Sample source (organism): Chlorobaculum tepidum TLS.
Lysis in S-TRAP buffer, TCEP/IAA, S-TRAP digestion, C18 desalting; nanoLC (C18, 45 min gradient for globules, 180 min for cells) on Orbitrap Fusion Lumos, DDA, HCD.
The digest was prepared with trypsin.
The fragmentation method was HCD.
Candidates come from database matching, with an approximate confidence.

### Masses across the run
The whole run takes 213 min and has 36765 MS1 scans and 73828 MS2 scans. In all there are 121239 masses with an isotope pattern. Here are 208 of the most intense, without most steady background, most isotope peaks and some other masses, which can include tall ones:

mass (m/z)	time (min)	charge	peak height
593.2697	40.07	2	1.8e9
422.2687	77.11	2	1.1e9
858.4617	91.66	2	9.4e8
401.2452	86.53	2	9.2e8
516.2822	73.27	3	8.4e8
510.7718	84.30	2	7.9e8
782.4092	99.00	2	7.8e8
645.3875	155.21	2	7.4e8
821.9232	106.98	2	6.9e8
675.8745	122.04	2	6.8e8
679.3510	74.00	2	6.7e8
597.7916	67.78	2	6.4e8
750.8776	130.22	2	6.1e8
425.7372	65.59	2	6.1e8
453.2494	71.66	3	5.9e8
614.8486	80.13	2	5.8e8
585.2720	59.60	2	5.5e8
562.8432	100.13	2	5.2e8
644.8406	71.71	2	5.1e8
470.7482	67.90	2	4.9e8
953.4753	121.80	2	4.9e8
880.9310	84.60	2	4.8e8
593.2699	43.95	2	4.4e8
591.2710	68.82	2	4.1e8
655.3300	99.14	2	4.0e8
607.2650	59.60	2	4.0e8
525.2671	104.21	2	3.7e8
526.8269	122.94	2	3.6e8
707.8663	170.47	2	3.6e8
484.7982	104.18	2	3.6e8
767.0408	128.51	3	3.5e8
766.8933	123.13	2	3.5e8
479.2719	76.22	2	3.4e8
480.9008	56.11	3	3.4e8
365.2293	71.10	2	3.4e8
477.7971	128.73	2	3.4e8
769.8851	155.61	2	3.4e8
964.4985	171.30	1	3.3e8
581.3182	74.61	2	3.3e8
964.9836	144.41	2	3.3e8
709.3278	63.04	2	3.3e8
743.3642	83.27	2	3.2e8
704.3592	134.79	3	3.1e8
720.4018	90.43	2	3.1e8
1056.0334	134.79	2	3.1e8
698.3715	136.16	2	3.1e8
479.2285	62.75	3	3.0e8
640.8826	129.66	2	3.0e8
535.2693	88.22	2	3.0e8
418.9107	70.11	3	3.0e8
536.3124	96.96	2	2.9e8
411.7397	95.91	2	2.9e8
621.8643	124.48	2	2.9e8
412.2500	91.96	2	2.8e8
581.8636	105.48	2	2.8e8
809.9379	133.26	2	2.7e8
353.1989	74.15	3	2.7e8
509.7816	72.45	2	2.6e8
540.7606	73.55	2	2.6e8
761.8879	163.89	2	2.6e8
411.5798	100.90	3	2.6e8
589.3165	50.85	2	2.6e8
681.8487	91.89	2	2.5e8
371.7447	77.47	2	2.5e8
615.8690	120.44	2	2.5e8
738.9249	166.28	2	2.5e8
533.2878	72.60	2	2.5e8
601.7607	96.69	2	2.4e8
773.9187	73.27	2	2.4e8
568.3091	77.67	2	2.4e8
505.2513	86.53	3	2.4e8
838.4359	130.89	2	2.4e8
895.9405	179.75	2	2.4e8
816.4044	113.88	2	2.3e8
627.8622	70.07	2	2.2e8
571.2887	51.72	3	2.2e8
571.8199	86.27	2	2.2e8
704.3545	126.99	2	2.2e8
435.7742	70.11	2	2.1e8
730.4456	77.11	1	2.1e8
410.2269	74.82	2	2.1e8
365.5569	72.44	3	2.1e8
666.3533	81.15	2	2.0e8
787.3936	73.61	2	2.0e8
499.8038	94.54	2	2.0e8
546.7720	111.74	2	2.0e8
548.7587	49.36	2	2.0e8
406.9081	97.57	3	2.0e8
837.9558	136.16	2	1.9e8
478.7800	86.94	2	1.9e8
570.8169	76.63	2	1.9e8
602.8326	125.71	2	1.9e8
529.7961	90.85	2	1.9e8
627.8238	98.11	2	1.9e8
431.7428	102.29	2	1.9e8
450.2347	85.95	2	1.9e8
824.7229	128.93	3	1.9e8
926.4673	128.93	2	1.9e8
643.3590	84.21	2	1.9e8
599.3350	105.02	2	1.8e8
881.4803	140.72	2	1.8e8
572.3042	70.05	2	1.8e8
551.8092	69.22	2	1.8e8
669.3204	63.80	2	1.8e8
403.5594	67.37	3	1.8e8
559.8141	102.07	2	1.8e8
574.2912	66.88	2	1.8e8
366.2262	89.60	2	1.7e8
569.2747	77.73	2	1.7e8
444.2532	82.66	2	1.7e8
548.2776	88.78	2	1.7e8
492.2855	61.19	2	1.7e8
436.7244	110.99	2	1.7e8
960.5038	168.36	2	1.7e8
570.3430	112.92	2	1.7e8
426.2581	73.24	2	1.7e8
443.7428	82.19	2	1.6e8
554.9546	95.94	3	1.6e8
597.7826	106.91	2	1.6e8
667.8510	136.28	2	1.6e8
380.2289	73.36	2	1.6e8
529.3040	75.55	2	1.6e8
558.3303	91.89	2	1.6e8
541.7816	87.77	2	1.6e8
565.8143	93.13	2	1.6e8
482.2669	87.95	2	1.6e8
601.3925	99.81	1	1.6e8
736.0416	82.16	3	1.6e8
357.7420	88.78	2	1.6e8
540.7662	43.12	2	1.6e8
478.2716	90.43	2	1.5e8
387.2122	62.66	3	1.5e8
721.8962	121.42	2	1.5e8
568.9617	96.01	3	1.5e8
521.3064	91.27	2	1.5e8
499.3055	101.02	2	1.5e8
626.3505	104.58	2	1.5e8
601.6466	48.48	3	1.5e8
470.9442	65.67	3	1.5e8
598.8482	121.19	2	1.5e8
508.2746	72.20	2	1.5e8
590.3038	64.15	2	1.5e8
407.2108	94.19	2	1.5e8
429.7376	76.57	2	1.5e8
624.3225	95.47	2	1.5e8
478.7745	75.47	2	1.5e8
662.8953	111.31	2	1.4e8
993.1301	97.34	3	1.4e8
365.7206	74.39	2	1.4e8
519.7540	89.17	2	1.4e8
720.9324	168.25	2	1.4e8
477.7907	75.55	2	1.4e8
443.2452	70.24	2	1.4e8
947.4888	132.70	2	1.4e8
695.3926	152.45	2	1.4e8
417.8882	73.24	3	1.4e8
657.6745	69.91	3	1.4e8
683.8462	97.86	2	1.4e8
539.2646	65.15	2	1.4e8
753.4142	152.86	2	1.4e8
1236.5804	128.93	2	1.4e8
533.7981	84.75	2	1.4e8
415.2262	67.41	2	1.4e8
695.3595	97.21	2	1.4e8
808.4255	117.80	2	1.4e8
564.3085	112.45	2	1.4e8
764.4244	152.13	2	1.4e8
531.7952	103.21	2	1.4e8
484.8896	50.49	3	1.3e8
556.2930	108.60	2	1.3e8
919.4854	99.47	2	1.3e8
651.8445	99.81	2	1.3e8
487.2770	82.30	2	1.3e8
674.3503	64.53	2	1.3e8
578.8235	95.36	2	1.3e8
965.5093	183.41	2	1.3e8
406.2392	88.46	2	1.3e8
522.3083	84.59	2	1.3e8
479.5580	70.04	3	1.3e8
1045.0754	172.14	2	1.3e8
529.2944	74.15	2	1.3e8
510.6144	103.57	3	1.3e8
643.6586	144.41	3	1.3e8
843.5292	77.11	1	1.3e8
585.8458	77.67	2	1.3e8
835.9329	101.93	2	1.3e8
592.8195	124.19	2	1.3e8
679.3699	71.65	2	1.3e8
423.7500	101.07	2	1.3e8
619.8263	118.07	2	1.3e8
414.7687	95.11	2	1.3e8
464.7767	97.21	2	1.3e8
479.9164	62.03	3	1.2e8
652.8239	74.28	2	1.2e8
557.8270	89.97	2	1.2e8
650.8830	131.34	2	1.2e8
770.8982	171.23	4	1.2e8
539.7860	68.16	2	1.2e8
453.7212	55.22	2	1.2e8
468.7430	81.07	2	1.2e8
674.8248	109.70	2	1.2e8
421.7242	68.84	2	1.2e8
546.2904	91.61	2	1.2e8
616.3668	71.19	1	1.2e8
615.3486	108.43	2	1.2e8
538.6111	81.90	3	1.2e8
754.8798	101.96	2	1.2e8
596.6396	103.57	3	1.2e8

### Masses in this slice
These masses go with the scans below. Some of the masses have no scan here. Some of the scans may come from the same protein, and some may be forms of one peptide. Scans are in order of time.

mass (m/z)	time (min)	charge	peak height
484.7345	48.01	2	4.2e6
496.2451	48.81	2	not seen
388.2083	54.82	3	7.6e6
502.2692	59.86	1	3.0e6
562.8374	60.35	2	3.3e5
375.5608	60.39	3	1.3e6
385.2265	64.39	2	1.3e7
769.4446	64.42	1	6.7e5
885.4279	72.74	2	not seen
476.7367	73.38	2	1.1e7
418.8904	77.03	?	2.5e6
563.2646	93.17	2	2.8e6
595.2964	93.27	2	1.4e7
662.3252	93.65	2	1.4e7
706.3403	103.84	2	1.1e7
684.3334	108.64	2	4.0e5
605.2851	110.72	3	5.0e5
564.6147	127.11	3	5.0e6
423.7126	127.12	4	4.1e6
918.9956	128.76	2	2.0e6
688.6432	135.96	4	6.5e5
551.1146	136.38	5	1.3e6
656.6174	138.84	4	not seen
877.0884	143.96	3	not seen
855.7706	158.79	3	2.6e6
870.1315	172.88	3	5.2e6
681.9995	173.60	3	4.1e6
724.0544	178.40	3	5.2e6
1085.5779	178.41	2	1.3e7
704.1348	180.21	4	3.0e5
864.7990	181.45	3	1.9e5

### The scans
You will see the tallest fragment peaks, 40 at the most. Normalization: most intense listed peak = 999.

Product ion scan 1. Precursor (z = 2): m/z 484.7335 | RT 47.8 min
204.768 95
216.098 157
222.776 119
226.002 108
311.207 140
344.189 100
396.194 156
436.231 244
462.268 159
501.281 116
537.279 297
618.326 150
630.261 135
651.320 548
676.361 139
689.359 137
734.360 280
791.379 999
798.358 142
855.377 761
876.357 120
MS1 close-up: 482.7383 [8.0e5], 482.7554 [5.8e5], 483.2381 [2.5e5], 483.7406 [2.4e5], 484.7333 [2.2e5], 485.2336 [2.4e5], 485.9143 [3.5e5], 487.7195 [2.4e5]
Assignments:
216.098 → internal NT
436.231 → y3
537.279 → y4
630.261 → b6-NH3
651.320 → y5
734.360 → y6-CH4SO
791.379 → y7-CH4SO
798.358 → y6
855.377 → y7
Peptide: IGM(ox)NTNFR
Match confidence: secure, 99%

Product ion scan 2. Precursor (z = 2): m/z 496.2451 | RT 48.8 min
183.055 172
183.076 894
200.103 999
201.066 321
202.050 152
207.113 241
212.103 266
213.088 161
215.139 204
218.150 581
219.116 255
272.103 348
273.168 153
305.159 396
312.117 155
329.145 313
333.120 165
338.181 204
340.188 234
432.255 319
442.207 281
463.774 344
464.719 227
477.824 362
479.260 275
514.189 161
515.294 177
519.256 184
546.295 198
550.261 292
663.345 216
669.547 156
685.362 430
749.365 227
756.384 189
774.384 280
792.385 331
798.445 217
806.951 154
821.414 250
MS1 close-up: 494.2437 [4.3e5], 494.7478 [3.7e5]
Assignments:
183.076 → b2-NH3
200.103 → b2
218.150 → y2
312.117 → b3-NH3
329.145 → b3
333.120 → internal GGW(diox)
550.261 → y5
663.345 → y6
774.384 → y7-H2O
792.385 → y7
Peptide: AQELGGW(diox)AK
Match confidence: probable, 85%

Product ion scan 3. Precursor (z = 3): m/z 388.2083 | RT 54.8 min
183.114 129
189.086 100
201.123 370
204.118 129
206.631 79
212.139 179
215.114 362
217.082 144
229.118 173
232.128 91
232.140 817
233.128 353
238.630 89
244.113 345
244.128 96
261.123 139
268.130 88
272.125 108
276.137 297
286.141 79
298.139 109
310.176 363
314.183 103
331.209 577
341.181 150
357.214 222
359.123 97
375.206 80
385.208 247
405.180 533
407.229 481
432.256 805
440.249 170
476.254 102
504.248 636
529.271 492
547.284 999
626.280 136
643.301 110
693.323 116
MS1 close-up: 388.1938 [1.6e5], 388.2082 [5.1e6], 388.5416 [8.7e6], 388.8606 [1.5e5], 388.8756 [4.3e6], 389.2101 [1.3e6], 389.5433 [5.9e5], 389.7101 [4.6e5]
Assignments:
204.118 → y3++
310.176 → y2
357.214 → b3
407.229 → y3
504.248 → y4-NH3
693.323 → y6
Peptide: IKDIGDNPYK
Match confidence: probable, 90%
Apparently also in the isolation window: M(ox)KEVIDTVGR (3+), giving y2 232.140, b2 276.137, y3 331.209, b3 405.180, y4 432.256, y5 547.284

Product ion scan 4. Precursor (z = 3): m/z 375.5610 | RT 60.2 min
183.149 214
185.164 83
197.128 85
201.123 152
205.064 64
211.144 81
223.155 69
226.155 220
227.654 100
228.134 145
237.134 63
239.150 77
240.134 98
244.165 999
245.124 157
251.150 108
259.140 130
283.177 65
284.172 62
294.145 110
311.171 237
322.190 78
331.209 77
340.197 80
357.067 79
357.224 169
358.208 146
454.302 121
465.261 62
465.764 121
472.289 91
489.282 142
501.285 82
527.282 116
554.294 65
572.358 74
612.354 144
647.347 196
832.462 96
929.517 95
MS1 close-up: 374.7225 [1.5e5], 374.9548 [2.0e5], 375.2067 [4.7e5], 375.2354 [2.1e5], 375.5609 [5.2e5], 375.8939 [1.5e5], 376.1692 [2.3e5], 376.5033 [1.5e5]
Assignments:
226.155 → y2-H2O
227.654 → y4++
228.134 → b2
244.165 → y2
454.302 → y4
554.294 → b5-H2O
Peptide: VQKSEVPIPK
Match confidence: probable, 90%

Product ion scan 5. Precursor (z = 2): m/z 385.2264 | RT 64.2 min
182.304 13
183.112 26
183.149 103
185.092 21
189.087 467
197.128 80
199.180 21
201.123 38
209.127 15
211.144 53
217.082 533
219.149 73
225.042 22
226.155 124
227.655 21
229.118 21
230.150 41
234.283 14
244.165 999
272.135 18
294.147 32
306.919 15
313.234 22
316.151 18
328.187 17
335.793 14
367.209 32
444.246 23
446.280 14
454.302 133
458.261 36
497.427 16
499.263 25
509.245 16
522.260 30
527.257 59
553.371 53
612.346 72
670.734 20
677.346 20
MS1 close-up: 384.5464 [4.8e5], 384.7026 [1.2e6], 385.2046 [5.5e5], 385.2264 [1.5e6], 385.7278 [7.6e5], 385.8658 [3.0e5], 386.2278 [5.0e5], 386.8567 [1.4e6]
Relative to scan 4, this peptide measures about 355.22 Da lighter. The peaks in common include scan 4's y2, y4 and y4++.
Assignments:
183.149 → internal PI-CO
189.087 → a2
197.128 → internal VP
201.123 → internal EV-CO
211.144 → internal PI
217.082 → b2
226.155 → y2-H2O
227.655 → y4++
229.118 → internal EV
244.165 → y2
316.151 → b3
454.302 → y4
553.371 → y5
Peptide: SEVPIPK
Match confidence: probable, 85%

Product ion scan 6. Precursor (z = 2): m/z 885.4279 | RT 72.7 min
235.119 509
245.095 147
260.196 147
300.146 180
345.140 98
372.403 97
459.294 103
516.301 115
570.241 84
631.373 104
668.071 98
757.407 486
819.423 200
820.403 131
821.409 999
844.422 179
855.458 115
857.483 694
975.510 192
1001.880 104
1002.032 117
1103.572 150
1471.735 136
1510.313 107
Assignments:
235.119 → b2
260.196 → y2
345.140 → internal ASAD
459.294 → y5
570.241 → b11++
631.373 → y7
975.510 → y11
1103.572 → y12
1471.735 → y16-CH4SO
Peptide: HPM(ox)DAVQASADATGAALK
Match confidence: probable, 90%

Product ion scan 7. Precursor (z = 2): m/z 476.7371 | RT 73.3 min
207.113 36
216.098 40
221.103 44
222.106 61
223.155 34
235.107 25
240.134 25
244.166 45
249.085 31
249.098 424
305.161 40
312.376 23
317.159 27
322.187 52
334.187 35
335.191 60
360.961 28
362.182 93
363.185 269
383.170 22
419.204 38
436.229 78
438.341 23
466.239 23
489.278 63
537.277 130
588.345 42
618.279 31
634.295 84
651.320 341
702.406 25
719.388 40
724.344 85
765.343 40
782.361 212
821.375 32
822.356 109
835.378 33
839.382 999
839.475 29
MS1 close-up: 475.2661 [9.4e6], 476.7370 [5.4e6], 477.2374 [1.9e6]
Against scan 1, the neutral mass is about 15.99 Da lighter. The peaks in common include that scan's y3, y4 and y5. Moved by the same mass: that scan's y6 to 782.361, y7 to 839.382.
Assignments:
216.098 → internal NT
305.161 → y2-NH3
317.159 → y5-H2O++
322.187 → y2
383.170 → y6-NH3++
419.204 → y3-NH3
436.229 → y3
537.277 → y4
634.295 → y5-NH3
651.320 → y5
782.361 → y6
821.375 → y7-H2O
822.356 → y7-NH3
839.382 → y7
Peptide: IGMNTNFR
Match confidence: secure, 99%

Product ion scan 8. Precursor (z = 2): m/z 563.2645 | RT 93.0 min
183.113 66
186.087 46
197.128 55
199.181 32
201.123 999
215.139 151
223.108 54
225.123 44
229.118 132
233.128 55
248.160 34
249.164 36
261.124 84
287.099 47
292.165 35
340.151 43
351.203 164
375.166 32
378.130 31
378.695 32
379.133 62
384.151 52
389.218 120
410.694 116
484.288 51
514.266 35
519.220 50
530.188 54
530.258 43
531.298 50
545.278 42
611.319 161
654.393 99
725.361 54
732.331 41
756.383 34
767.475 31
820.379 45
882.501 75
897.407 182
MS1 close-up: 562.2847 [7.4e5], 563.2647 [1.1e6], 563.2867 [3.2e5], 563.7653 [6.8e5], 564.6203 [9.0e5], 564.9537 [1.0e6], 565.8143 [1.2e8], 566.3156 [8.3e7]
Assignments:
201.123 → a2
223.108 → y2
229.118 → b2
233.128 → internal PY-CO
261.124 → internal PY
287.099 → internal GDN
292.165 → internal YK
351.203 → y3
375.166 → internal NPY
384.151 → internal GDNP
389.218 → internal PYK
514.266 → y4
611.319 → y5
725.361 → y6
897.407 → y8
Peptide: DIGDNPYKGF
Match confidence: secure, 99%

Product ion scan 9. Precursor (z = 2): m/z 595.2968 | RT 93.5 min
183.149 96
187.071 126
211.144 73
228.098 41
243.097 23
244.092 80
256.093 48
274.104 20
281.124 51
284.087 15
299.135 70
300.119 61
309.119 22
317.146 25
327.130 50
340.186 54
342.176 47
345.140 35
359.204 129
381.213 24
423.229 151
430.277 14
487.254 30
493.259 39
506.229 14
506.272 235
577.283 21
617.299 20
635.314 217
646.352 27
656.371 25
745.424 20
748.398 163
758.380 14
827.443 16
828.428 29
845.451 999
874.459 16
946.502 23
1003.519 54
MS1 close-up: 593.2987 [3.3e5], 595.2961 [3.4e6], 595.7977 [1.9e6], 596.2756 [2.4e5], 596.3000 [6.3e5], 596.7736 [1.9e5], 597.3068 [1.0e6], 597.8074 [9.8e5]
Assignments:
183.149 → internal PL-CO
187.071 → b2
211.144 → internal PL
244.092 → b3
256.093 → internal DGT-H2O
274.104 → internal DGT
317.146 → a4
327.130 → b4-H2O
340.186 → internal PLE
342.176 → y3-NH3
345.140 → b4
359.204 → y3
423.229 → y7++
487.254 → internal PLEF
493.259 → y9-H2O++
506.272 → y4
617.299 → y5-H2O
635.314 → y5
748.398 → y6
827.443 → y7-H2O
828.428 → y7-NH3
845.451 → y7
946.502 → y8
1003.519 → y9
Peptide: ADGTPLEFPSR
Match confidence: secure, 99%

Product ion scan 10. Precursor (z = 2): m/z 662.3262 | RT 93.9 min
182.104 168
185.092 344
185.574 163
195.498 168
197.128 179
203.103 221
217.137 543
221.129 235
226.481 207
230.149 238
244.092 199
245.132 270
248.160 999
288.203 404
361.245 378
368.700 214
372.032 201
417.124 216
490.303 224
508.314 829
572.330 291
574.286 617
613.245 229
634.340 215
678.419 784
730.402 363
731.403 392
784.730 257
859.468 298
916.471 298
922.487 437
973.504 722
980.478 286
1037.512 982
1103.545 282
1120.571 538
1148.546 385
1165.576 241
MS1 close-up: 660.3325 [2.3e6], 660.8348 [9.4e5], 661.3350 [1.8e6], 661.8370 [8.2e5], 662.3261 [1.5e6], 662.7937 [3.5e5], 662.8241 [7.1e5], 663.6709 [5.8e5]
Assignments:
230.149 → y2-H2O
244.092 → internal QD
248.160 → y2
361.245 → y3
417.124 → internal DDEG
490.303 → y4-H2O
508.314 → y4
574.286 → y10-H2O++
678.419 → y6
922.487 → y8
1037.512 → y9
1148.546 → y10-NH3
1165.576 → y10
Peptide: SAQDDEGIFLTK
Match confidence: secure, 99%

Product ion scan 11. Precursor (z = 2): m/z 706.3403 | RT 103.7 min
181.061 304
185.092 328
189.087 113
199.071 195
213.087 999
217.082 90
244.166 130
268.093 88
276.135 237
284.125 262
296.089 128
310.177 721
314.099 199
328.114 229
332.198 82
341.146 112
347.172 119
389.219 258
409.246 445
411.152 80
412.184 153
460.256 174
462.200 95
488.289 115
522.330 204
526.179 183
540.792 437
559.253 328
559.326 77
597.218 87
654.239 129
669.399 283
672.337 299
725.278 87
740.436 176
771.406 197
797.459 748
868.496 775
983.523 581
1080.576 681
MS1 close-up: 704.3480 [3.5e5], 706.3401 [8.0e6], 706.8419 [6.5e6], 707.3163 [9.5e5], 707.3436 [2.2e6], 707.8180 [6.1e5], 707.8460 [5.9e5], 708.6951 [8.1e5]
Assignments:
185.092 → internal DP-CO
189.087 → a2
199.071 → b2-H2O
213.087 → internal DP
217.082 → b2
276.135 → internal GAF
284.125 → internal PDA
310.177 → y2
314.099 → b3-H2O
328.114 → internal DPD
332.198 → internal AFI
341.146 → internal PDAG
347.172 → internal AGAF
389.219 → internal GAFI
409.246 → y3
411.152 → b4-H2O
412.184 → internal PDAGA
522.330 → y4
526.179 → b5-H2O
540.792 → y10++
559.253 → internal PDAGAF
597.218 → b6-H2O
654.239 → b7-H2O
669.399 → y5
725.278 → b8-H2O
740.436 → y6
797.459 → y7
868.496 → y8
983.523 → y9
1080.576 → y10
Peptide: ESDPDAGAFIVYK
Match confidence: secure, 99%

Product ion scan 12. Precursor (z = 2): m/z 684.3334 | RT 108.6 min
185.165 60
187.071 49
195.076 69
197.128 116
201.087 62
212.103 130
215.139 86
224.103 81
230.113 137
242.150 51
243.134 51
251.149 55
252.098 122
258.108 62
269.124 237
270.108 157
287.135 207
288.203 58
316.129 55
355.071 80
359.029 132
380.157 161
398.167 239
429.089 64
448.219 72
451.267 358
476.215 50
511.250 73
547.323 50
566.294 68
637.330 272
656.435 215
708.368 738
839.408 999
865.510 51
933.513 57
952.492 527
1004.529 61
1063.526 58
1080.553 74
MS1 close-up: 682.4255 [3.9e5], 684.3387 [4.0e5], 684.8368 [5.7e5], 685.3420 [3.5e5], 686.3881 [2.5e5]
Assignments:
187.071 → b2
212.103 → internal TQ-H2O
230.113 → internal TQ
242.150 → internal QL
258.108 → internal AAD
269.124 → internal GTQ-H2O
270.108 → b3-H2O
287.135 → internal GTQ
288.203 → y2
398.167 → b4-H2O
451.267 → y3
511.250 → b5-H2O
566.294 → y4
637.330 → y5
708.368 → y6
839.408 → y7
952.492 → y8
1063.526 → y9-NH3
1080.553 → y9
Peptide: EGTQLMAADYLR
Match confidence: secure, 99%

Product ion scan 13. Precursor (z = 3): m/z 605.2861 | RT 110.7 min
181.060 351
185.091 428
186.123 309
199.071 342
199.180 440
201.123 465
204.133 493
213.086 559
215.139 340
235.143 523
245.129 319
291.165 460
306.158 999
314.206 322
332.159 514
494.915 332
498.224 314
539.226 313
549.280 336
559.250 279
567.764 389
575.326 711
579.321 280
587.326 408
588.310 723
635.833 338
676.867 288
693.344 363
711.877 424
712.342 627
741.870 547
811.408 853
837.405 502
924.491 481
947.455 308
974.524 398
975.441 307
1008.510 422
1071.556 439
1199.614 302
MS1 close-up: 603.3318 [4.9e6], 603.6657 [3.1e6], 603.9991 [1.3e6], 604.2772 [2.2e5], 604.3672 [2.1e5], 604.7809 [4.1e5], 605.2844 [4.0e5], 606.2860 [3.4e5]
Relative to scan 11, this peptide measures about 402.17 Da heavier. Moved by the same mass: that scan's y2 to 712.342 (y5 here), y3 to 811.408 (y6 here), y4 to 924.491 (y7 here), y5 to 1071.556 (y8 here), y7 to 1199.614 (y10 here).
Assignments:
199.071 → b2-H2O
306.158 → y2
494.915 → y13+++
549.280 → y4
559.250 → internal PDAGAF
635.833 → y11++
693.344 → y12++
712.342 → y5
741.870 → y13++
811.408 → y6
924.491 → y7
1071.556 → y8
1199.614 → y10
Peptide: ESDPDAGAFIVYKDMR
Match confidence: secure, 99%

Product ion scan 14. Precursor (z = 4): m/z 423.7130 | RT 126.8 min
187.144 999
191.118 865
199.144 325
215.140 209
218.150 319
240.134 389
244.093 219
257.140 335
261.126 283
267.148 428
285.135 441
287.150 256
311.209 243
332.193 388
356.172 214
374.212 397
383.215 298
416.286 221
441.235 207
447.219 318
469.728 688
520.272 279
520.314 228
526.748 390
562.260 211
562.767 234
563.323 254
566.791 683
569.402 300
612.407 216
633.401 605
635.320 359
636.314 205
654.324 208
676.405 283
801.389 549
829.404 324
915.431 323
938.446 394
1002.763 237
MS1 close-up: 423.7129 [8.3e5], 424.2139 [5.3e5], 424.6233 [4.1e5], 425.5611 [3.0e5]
Assignments:
218.150 → y2
332.193 → y3
447.219 → y4
566.791 → y10++
635.320 → y11++
829.404 → y8
Peptide: GFAFHFRPGLDDNAK
Match confidence: probable, 90%

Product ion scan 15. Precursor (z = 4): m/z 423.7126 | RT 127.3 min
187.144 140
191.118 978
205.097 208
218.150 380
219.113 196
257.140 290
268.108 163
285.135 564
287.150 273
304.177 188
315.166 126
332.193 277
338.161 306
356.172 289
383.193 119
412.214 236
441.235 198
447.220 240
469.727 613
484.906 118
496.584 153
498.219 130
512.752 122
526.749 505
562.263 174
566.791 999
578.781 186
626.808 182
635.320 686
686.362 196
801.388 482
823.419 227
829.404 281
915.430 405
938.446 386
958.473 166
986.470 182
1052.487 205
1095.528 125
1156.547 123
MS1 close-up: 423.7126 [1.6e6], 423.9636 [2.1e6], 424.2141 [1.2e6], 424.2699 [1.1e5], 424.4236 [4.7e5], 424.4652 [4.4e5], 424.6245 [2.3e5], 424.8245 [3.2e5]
The same precursor as scan 14. Recurring here: scan 14's y2, y3, y4, y8, y10++ and y11++.
Assignments:
205.097 → b2
218.150 → y2
315.166 → y3-NH3
332.193 → y3
356.172 → internal AFH
383.193 → internal PGLD
441.235 → internal HFR
447.220 → y4
496.584 → y13+++
498.219 → internal PGLDD
566.791 → y10++
626.808 → y11-NH3++
635.320 → y11++
829.404 → y8
Peptide: GFAFHFRPGLDDNAK
Match confidence: secure, 99%

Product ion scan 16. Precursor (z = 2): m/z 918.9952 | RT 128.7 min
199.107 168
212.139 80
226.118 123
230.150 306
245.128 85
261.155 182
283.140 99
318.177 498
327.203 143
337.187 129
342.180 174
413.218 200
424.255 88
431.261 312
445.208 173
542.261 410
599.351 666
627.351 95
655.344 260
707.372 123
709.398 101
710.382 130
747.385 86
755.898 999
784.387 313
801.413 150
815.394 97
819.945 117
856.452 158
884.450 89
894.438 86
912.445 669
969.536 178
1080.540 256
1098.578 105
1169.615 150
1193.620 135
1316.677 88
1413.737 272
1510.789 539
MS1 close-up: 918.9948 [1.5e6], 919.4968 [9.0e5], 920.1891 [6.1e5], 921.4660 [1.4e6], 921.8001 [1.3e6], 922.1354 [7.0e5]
Assignments:
199.107 → b2
212.139 → internal TK-H2O
226.118 → internal QP
230.150 → internal TK
245.128 → internal PF
261.155 → y2
318.177 → y3
327.203 → b3
342.180 → internal PPF
413.218 → internal PPFA
424.255 → b4
431.261 → y4
445.208 → internal PFAE
542.261 → internal PPFAE
599.351 → y6
655.344 → internal PPFAEI
707.372 → y13++
710.382 → y7-NH3
747.385 → y14-NH3++
755.898 → y14++
819.945 → y15++
856.452 → y8
969.536 → y9
1098.578 → y10
1169.615 → y11
1316.677 → y12
1413.737 → y13
1510.789 → y14
Peptide: PTKPPFAEIEQPAIGNK
Match confidence: secure, 99%

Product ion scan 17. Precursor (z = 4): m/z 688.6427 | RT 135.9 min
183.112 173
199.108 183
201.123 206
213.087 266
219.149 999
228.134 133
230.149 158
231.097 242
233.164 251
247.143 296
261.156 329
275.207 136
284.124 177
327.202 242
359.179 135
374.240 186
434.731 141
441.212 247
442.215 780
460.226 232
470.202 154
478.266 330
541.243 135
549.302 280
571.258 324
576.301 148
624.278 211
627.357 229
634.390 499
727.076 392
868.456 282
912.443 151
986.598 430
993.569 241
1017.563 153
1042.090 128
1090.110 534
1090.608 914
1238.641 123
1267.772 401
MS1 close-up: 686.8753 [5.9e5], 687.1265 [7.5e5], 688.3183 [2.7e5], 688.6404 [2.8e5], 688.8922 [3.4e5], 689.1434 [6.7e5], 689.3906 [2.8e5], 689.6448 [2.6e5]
Assignments:
219.149 → a2
247.143 → b2
275.207 → y2
327.202 → internal PTK
634.390 → y12++
727.076 → y20+++
986.598 → y9
1090.110 → y20++
1090.608 → y20++ isotope
1267.772 → y12
Peptide: VFPTKPPFAEIEQPAIGNKIEAVKK
Match confidence: uncertain, 60%

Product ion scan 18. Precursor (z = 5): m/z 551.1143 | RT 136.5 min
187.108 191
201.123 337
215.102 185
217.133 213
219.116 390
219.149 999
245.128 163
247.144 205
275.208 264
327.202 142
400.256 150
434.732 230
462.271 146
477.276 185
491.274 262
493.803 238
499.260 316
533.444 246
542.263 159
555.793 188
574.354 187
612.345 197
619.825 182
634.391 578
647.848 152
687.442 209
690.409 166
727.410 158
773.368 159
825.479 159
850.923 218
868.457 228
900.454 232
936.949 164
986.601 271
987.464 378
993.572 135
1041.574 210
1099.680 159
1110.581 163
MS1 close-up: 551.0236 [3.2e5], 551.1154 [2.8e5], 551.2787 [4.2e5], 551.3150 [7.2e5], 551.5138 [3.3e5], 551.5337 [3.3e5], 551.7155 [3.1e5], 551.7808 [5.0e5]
Assignments:
219.149 → a2
247.144 → b2
275.208 → y2
327.202 → internal PTK
493.803 → y9++
542.263 → internal PPFAE
574.354 → y5
634.391 → y12++
687.442 → y6
986.601 → y9
1041.574 → y19++
1099.680 → y10
Peptide: VFPTKPPFAEIEQPAIGNKIEAVKK
Match confidence: probable, 90%

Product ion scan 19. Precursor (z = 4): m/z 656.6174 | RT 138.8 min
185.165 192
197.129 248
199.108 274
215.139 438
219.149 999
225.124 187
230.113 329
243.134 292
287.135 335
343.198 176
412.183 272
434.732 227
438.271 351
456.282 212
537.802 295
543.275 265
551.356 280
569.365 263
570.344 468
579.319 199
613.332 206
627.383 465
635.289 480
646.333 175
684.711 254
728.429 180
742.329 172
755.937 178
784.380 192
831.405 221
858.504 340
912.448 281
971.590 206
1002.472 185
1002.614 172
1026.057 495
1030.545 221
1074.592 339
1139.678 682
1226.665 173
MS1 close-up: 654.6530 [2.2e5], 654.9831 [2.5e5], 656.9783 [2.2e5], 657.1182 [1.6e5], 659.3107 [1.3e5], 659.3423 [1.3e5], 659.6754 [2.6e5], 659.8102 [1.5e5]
Compared with scan 18, this peptide measures about 128.09 Da lighter. Shifted by that mass, divided by the ion's charge: scan 18's y9 to 858.504 (y8 here), y10 to 971.590 (y9 here), y12++ to 570.344 (y11++ here).
Assignments:
219.149 → a2
570.344 → y11++
858.504 → y8
971.590 → y9
1026.057 → y19++
1139.678 → y11
Peptide: VFPTKPPFAEIEQPAIGNKIEAVK
Match confidence: uncertain, 60%

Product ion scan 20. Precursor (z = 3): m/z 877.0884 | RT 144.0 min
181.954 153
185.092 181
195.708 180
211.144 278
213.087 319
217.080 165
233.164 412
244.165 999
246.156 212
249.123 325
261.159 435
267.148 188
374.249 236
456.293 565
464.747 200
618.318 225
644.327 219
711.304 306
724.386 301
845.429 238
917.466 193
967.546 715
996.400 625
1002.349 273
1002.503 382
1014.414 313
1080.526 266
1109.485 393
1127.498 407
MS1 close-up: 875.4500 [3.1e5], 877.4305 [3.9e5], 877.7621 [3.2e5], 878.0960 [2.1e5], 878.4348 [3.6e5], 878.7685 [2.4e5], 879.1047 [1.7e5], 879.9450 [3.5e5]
Assignments: no assignments
Peptide: unassigned

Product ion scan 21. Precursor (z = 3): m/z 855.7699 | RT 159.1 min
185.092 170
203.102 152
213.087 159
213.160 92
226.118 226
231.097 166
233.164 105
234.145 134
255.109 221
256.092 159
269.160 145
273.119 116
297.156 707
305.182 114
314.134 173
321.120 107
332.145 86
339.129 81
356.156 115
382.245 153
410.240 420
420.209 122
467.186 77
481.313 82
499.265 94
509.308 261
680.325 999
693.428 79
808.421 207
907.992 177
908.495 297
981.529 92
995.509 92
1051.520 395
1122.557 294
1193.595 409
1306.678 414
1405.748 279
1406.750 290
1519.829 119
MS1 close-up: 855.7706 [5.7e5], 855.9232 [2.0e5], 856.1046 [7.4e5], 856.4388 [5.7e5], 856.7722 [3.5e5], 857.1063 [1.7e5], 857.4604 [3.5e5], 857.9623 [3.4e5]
Assignments:
185.092 → internal TT-H2O
203.102 → internal TT
213.087 → internal TE-H2O
213.160 → internal IV
226.118 → internal PAG
231.097 → internal TE
234.145 → y2
255.109 → b3-H2O
256.092 → b3-NH3
273.119 → b3
297.156 → internal PAGA
305.182 → y3
314.134 → internal TTE-H2O
332.145 → internal TTE
356.156 → b4-H2O
410.240 → internal PAGAI
420.209 → y4
509.308 → internal PAGAIV
680.325 → y6
808.421 → y7
907.992 → y18++
908.495 → y18++ isotope
981.529 → y19++
1051.520 → y9
1122.557 → y10
1193.595 → y11
1306.678 → y12
1405.748 → y13
1406.750 → y13 isotope
Peptide: NGTTETFPAGAIVLAAGWKPYDASK
Match confidence: secure, 99%

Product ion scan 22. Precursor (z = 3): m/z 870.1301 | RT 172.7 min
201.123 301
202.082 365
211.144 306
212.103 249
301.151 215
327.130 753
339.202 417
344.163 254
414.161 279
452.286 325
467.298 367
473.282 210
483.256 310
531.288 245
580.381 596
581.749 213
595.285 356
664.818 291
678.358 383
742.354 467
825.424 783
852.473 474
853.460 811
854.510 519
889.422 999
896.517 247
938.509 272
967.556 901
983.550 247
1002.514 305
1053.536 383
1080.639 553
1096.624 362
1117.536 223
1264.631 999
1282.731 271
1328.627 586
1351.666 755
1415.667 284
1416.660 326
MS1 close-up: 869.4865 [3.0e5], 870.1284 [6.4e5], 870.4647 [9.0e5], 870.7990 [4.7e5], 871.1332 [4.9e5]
Assignments:
202.082 → b2
301.151 → b3
327.130 → internal PND
339.202 → internal PVAA
414.161 → internal SPND
452.286 → internal PVAAI
483.256 → b5-H2O
531.288 → y5-CH4SO
595.285 → y5
664.818 → y11++
678.358 → y6-CH4SO
742.354 → y6
825.424 → y7-CH4SO
889.422 → y7
896.517 → b9
938.509 → y8-CH4SO
967.556 → b10
1002.514 → y8
1053.536 → y9-CH4SO
1080.639 → b11
1117.536 → y9
1264.631 → y11-CH4SO
1328.627 → y11
1351.666 → y12-CH4SO
1415.667 → y12
1416.660 → y12 isotope
Peptide: SNVSLKPVAAIISPNDIFFSM(ox)VSR
Match confidence: secure, 99%

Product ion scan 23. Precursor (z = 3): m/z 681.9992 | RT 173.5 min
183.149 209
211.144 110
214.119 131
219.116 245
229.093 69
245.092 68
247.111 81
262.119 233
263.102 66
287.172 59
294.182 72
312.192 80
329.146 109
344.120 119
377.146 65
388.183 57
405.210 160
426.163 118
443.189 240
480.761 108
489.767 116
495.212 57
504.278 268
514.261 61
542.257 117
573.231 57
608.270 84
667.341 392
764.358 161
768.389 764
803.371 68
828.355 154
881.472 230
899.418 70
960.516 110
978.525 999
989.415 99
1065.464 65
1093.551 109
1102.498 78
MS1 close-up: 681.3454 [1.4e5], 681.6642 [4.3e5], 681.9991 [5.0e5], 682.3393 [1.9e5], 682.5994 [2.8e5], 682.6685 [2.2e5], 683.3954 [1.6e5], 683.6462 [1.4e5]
Assignments:
183.149 → internal PL-CO
211.144 → internal PL
214.119 → b2
229.093 → internal NN
262.119 → internal FN
263.102 → internal FD
294.182 → internal PLT-H2O
312.192 → internal PLT
329.146 → internal NDV
344.120 → internal NND
377.146 → internal NFD
388.183 → y3-NH3
405.210 → y3
426.163 → b4-NH3
443.189 → b4
480.761 → y8-H2O++
489.767 → y8++
504.278 → y4
514.261 → a5
542.257 → b5
667.341 → y5
768.389 → y6
803.371 → b7
881.472 → y7
960.516 → y8-H2O
978.525 → y8
1065.464 → b9
1093.551 → y9
Peptide: VNNDVFNFDPLTYVTER picked at isotope +1
Match confidence: secure, 99%

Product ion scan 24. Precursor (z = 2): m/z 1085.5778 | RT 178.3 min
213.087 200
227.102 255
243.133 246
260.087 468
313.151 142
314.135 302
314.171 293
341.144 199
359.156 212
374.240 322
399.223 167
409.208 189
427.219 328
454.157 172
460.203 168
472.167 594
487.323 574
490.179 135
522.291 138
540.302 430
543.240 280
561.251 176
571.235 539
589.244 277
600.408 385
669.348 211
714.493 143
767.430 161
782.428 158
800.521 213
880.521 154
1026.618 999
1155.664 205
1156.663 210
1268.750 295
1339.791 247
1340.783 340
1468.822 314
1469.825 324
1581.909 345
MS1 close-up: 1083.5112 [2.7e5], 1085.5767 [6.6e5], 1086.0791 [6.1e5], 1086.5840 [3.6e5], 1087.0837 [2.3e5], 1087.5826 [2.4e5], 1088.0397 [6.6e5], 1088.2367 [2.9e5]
Assignments:
213.087 → b2-H2O
227.102 → internal EP
243.133 → internal IE
260.087 → internal SDG
314.135 → internal PES
314.171 → internal IEA
359.156 → internal SDGV
374.240 → y3
399.223 → internal GVIE
427.219 → internal PESL
472.167 → b5-H2O
487.323 → y4
490.179 → b5
540.302 → internal PESLI
561.251 → a6
571.235 → b6-H2O
589.244 → b6
600.408 → y5
800.521 → y7
1026.618 → y9
1155.664 → y10
1156.663 → y10 isotope
1268.750 → y11
1339.791 → y12
1340.783 → y12 isotope
1468.822 → y13
1469.825 → y13 isotope
1581.909 → y14
Peptide: ETSDGVIEALEPESLILNLK
Match confidence: secure, 99%

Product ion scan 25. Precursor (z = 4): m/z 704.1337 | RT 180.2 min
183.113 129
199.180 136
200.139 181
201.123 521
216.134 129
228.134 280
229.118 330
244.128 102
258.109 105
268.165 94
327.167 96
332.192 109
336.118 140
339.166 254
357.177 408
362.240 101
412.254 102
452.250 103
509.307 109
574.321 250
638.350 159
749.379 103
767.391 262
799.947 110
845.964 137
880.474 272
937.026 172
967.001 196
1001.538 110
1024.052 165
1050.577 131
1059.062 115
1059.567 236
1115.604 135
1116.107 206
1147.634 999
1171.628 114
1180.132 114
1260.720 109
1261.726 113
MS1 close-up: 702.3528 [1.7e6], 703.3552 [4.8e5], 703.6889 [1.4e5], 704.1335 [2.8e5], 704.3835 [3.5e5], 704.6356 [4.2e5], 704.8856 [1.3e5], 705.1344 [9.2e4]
Assignments:
200.139 → internal QV-CO
201.123 → a2
216.134 → internal SK
228.134 → internal QV
229.118 → b2
244.128 → internal DK
258.109 → internal EQ
268.165 → internal LPG
339.166 → b3-H2O
357.177 → b3
362.240 → y3
412.254 → internal VQLA
509.307 → y4
574.321 → y10++
638.350 → y5
749.379 → y6-H2O
767.391 → y6
880.474 → y7
967.001 → y16++
1024.052 → b18++
1050.577 → y9
1059.062 → y18++
1059.567 → y18++ isotope
1115.604 → y19++
1116.107 → y19++ isotope
1147.634 → y10
1260.720 → y11
1261.726 → y11 isotope
Peptide: VEQVQLAINEWDKLPGILEEFSKK
Match confidence: secure, 99%

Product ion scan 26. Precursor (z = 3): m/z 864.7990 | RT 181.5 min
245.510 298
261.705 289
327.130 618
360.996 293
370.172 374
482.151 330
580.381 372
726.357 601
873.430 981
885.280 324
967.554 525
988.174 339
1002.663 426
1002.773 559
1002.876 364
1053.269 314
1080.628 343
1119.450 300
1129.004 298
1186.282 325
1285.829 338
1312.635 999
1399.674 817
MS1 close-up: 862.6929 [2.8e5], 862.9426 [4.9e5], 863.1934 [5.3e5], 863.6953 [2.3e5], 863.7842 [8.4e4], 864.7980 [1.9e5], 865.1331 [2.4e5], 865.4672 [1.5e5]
Relative to scan 22, the neutral mass is about 15.99 Da lighter. The peaks in common include scan 22's b10 and b11. Shifted by that mass: that scan's y6 to 726.357, y7 to 873.430, y11 to 1312.635, y12 to 1399.674.
Assignments:
327.130 → internal PND
370.172 → b4-H2O
726.357 → y6
873.430 → y7
967.554 → b10
1080.628 → b11
1312.635 → y11
1399.674 → y12
Peptide: SNVSLKPVAAIISPNDIFFSMVSR
Match confidence: probable, 90%

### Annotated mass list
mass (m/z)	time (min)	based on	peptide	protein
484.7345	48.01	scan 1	IGM(ox)NTNFR	Heterodisulfide reductase, subunit A/hydrogenase, delta subunit, putative (Q8KE25)
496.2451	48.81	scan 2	AQELGGW(diox)AK	Heterodisulfide reductase, subunit A/hydrogenase, delta subunit, putative (Q8KE25)
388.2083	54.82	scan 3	IKDIGDNPYK	Heterodisulfide reductase, subunit A/hydrogenase, delta subunit, putative (Q8KE25)
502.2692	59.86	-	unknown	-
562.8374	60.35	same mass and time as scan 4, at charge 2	VQKSEVPIPK	Heterodisulfide reductase, subunit A/hydrogenase, delta subunit, putative (Q8KE25)
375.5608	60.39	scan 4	VQKSEVPIPK	Heterodisulfide reductase, subunit A/hydrogenase, delta subunit, putative (Q8KE25)
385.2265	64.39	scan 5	SEVPIPK	Heterodisulfide reductase, subunit A/hydrogenase, delta subunit, putative (Q8KE25)
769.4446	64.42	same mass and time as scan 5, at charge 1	SEVPIPK	Heterodisulfide reductase, subunit A/hydrogenase, delta subunit, putative (Q8KE25)
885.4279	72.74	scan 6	HPM(ox)DAVQASADATGAALK	Heterodisulfide reductase, subunit A/hydrogenase, delta subunit, putative (Q8KE25)
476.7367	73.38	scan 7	IGMNTNFR	Heterodisulfide reductase, subunit A/hydrogenase, delta subunit, putative (Q8KE25)
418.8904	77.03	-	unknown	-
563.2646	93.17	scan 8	DIGDNPYKGF	Heterodisulfide reductase, subunit A/hydrogenase, delta subunit, putative (Q8KE25)
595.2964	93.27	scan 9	ADGTPLEFPSR	Heterodisulfide reductase, subunit A/hydrogenase, delta subunit, putative (Q8KE25)
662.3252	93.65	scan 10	SAQDDEGIFLTK	Heterodisulfide reductase, subunit A/hydrogenase, delta subunit, putative (Q8KE25)
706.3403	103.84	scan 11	ESDPDAGAFIVYK	Heterodisulfide reductase, subunit A/hydrogenase, delta subunit, putative (Q8KE25)
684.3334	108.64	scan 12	EGTQLMAADYLR	Heterodisulfide reductase, subunit A/hydrogenase, delta subunit, putative (Q8KE25)
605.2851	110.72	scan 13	ESDPDAGAFIVYKDMR	Heterodisulfide reductase, subunit A/hydrogenase, delta subunit, putative (Q8KE25)
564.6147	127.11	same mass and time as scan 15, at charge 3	GFAFHFRPGLDDNAK	Protoporphyrinogen oxidase, putative (Q8KB91)
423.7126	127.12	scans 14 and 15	GFAFHFRPGLDDNAK	Protoporphyrinogen oxidase, putative (Q8KB91)
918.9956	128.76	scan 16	PTKPPFAEIEQPAIGNK	Heterodisulfide reductase, subunit A/hydrogenase, delta subunit, putative (Q8KE25)
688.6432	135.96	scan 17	VFPTKPPFAEIEQPAIGNKIEAVKK (uncertain)	Heterodisulfide reductase, subunit A/hydrogenase, delta subunit, putative (Q8KE25), if the peptide is right
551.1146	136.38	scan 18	VFPTKPPFAEIEQPAIGNKIEAVKK	Heterodisulfide reductase, subunit A/hydrogenase, delta subunit, putative (Q8KE25)
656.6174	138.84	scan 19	VFPTKPPFAEIEQPAIGNKIEAVK (uncertain)	Heterodisulfide reductase, subunit A/hydrogenase, delta subunit, putative (Q8KE25), if the peptide is right
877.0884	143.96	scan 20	unknown	-
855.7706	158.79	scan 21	NGTTETFPAGAIVLAAGWKPYDASK	Heterodisulfide reductase, subunit A/hydrogenase, delta subunit, putative (Q8KE25)
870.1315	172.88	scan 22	SNVSLKPVAAIISPNDIFFSM(ox)VSR	Protoporphyrinogen oxidase, putative (Q8KB91)
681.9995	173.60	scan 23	VNNDVFNFDPLTYVTER picked at isotope +1	Heterodisulfide reductase, subunit A/hydrogenase, delta subunit, putative (Q8KE25)
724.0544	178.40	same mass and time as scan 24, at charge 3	ETSDGVIEALEPESLILNLK	Heterodisulfide reductase, subunit A/hydrogenase, delta subunit, putative (Q8KE25)
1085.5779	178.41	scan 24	ETSDGVIEALEPESLILNLK	Heterodisulfide reductase, subunit A/hydrogenase, delta subunit, putative (Q8KE25)
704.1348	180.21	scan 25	VEQVQLAINEWDKLPGILEEFSKK	Heterodisulfide reductase, subunit A/hydrogenase, delta subunit, putative (Q8KE25)
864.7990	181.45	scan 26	SNVSLKPVAAIISPNDIFFSMVSR	Protoporphyrinogen oxidase, putative (Q8KB91)

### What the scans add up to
- Scans 1, 2, 3, 4, 5, 6, 7, 8, 9, 10, 11, 12, 13, 16, 18, 21, 23, 24 and 25: 18 peptides of Heterodisulfide reductase, subunit A/hydrogenase, delta subunit, putative (CT0867, Q8KE25). These scans cover residues 75-91, 110-121, 127-136, 173-181, 186-210, 239-263, 338-353, 364-375, 441-460, 499-516, 566-576, 639-646 and 715-750 of its 750 residues. Scans 17 and 19 may belong here too.
- Scans 14, 15, 22 and 26: 2 peptides of Protoporphyrinogen oxidase, putative (CT1898, Q8KB91). These scans cover residues 273-296 and 306-320 of its 399 residues.